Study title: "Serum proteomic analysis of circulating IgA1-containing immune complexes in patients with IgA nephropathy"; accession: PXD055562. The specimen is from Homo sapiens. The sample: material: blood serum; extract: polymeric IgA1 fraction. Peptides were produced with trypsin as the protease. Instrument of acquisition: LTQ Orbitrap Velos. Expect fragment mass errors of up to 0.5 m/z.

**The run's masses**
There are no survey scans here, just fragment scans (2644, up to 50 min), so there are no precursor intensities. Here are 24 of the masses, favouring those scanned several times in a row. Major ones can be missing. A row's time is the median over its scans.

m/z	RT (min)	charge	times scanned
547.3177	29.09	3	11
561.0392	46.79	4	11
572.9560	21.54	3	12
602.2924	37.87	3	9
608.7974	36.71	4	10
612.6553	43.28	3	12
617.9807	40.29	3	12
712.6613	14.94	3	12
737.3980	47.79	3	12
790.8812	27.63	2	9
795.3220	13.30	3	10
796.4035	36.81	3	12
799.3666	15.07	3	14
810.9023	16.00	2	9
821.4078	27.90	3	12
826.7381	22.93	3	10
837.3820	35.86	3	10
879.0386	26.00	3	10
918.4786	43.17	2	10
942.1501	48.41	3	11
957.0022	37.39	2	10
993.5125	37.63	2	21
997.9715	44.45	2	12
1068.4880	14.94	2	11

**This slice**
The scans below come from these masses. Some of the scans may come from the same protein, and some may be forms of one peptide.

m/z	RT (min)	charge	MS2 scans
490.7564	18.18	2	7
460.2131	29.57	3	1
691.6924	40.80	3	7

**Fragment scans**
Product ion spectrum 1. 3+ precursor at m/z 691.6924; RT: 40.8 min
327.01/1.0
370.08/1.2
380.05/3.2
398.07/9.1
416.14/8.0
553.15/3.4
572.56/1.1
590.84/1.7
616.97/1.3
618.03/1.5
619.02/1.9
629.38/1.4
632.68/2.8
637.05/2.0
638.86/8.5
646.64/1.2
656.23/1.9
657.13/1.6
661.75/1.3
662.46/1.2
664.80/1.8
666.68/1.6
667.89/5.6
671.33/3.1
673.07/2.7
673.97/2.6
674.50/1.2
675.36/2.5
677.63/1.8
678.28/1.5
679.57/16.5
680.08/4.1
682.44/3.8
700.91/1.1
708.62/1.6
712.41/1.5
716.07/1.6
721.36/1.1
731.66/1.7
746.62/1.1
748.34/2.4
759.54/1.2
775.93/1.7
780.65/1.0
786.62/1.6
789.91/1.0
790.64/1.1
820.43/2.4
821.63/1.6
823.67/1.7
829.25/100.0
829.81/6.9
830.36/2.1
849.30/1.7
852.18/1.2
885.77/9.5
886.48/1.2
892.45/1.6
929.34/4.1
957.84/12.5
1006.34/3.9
Leading candidate: GVLFFSTPRTFQEM(ox)IQR (0.35) or anything else (0.65)
From: Anaphase-promoting complex subunit 2 (ANAPC2, Q9UJX6), if the peptide is right
Interpreted peaks: 398.07 -> y3-H2O | 416.14 -> y3 | 553.15 -> y13³⁺ | 675.36 -> y5-NH3 | 682.44 -> b12-H2O²⁺ | 829.25 -> y13²⁺ or b14²⁺ | 885.77 -> b15²⁺

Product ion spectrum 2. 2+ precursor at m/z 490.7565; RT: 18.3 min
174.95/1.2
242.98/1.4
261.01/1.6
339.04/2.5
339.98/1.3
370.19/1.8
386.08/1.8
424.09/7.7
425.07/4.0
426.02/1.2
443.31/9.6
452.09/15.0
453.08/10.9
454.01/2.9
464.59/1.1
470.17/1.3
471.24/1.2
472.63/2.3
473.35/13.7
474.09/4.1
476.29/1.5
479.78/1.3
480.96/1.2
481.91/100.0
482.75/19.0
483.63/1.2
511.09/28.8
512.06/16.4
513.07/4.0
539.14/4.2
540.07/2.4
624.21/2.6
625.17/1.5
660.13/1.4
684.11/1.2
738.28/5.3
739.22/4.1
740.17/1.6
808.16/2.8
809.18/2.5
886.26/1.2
Leading candidate: ELNLSYNK (0.99)
From: Centriolin (CNTRL, Q7Z7A1)
Interpreted peaks: 261.01 -> y2 | 339.04 -> b3-H2O | 424.09 -> y3 | 452.09 -> b4-H2O | 470.17 -> b4 | 481.91 -> parent-H2O²⁺ | 511.09 -> y4 | 539.14 -> b5-H2O | 624.21 -> y5 | 738.28 -> y6

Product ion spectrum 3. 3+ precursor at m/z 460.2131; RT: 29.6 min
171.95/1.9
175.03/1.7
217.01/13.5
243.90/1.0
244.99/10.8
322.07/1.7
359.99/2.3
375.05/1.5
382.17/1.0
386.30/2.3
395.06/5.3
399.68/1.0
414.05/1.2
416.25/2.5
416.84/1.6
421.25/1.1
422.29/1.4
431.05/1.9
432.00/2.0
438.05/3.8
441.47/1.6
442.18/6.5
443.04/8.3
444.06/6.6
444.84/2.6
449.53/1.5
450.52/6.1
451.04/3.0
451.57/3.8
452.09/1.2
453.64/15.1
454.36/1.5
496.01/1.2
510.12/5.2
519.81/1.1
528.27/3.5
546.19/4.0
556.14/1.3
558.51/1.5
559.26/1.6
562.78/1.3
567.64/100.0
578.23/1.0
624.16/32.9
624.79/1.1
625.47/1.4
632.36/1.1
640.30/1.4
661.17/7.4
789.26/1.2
Leading candidate: DECLISQETANR (0.95)
From: THAP domain-containing protein 6 (THAP6, Q8TBB0)
Interpreted peaks: 217.01 -> a2 | 244.99 -> b2 | 386.30 -> b7-H2O²⁺ | 395.06 -> b7²⁺ | 443.04 -> b4-H2O or y4-H2O | 510.12 -> b9²⁺ | 567.64 -> y10²⁺ | 661.17 -> b6

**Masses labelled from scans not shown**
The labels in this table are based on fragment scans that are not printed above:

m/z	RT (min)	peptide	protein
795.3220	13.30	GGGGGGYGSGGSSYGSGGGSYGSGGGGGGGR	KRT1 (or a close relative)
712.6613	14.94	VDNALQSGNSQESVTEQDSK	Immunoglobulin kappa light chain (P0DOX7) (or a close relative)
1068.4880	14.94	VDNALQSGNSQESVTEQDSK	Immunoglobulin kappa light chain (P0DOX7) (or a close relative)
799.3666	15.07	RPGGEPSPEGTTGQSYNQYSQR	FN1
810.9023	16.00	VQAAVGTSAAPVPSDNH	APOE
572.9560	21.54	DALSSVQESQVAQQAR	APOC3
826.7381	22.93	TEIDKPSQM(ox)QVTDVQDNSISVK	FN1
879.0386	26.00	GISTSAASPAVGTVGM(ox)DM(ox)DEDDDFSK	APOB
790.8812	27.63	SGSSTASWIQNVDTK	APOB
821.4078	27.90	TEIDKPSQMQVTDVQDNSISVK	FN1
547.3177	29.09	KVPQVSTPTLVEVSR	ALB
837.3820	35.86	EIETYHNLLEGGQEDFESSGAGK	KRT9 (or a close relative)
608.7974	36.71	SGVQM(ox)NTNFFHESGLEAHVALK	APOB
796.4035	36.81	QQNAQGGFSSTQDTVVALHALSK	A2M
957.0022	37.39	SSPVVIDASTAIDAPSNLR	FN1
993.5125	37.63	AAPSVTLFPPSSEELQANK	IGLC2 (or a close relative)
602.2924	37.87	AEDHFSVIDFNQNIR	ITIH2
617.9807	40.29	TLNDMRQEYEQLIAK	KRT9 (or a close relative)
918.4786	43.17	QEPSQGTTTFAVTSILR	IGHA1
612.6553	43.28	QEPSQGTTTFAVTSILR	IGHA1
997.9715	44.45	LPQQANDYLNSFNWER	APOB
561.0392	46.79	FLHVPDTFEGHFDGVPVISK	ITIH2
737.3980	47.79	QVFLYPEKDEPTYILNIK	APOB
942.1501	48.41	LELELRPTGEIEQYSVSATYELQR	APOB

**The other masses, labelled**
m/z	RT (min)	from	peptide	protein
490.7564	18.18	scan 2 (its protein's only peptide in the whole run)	ELNLSYNK	CNTRL (rests on one peptide)
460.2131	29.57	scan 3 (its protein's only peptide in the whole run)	DECLISQETANR	THAP6 (rests on one peptide)
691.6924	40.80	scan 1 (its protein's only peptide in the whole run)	GVLFFSTPRTFQEM(ox)IQR (only a guess)	ANAPC2, if the peptide is right (rests on one peptide)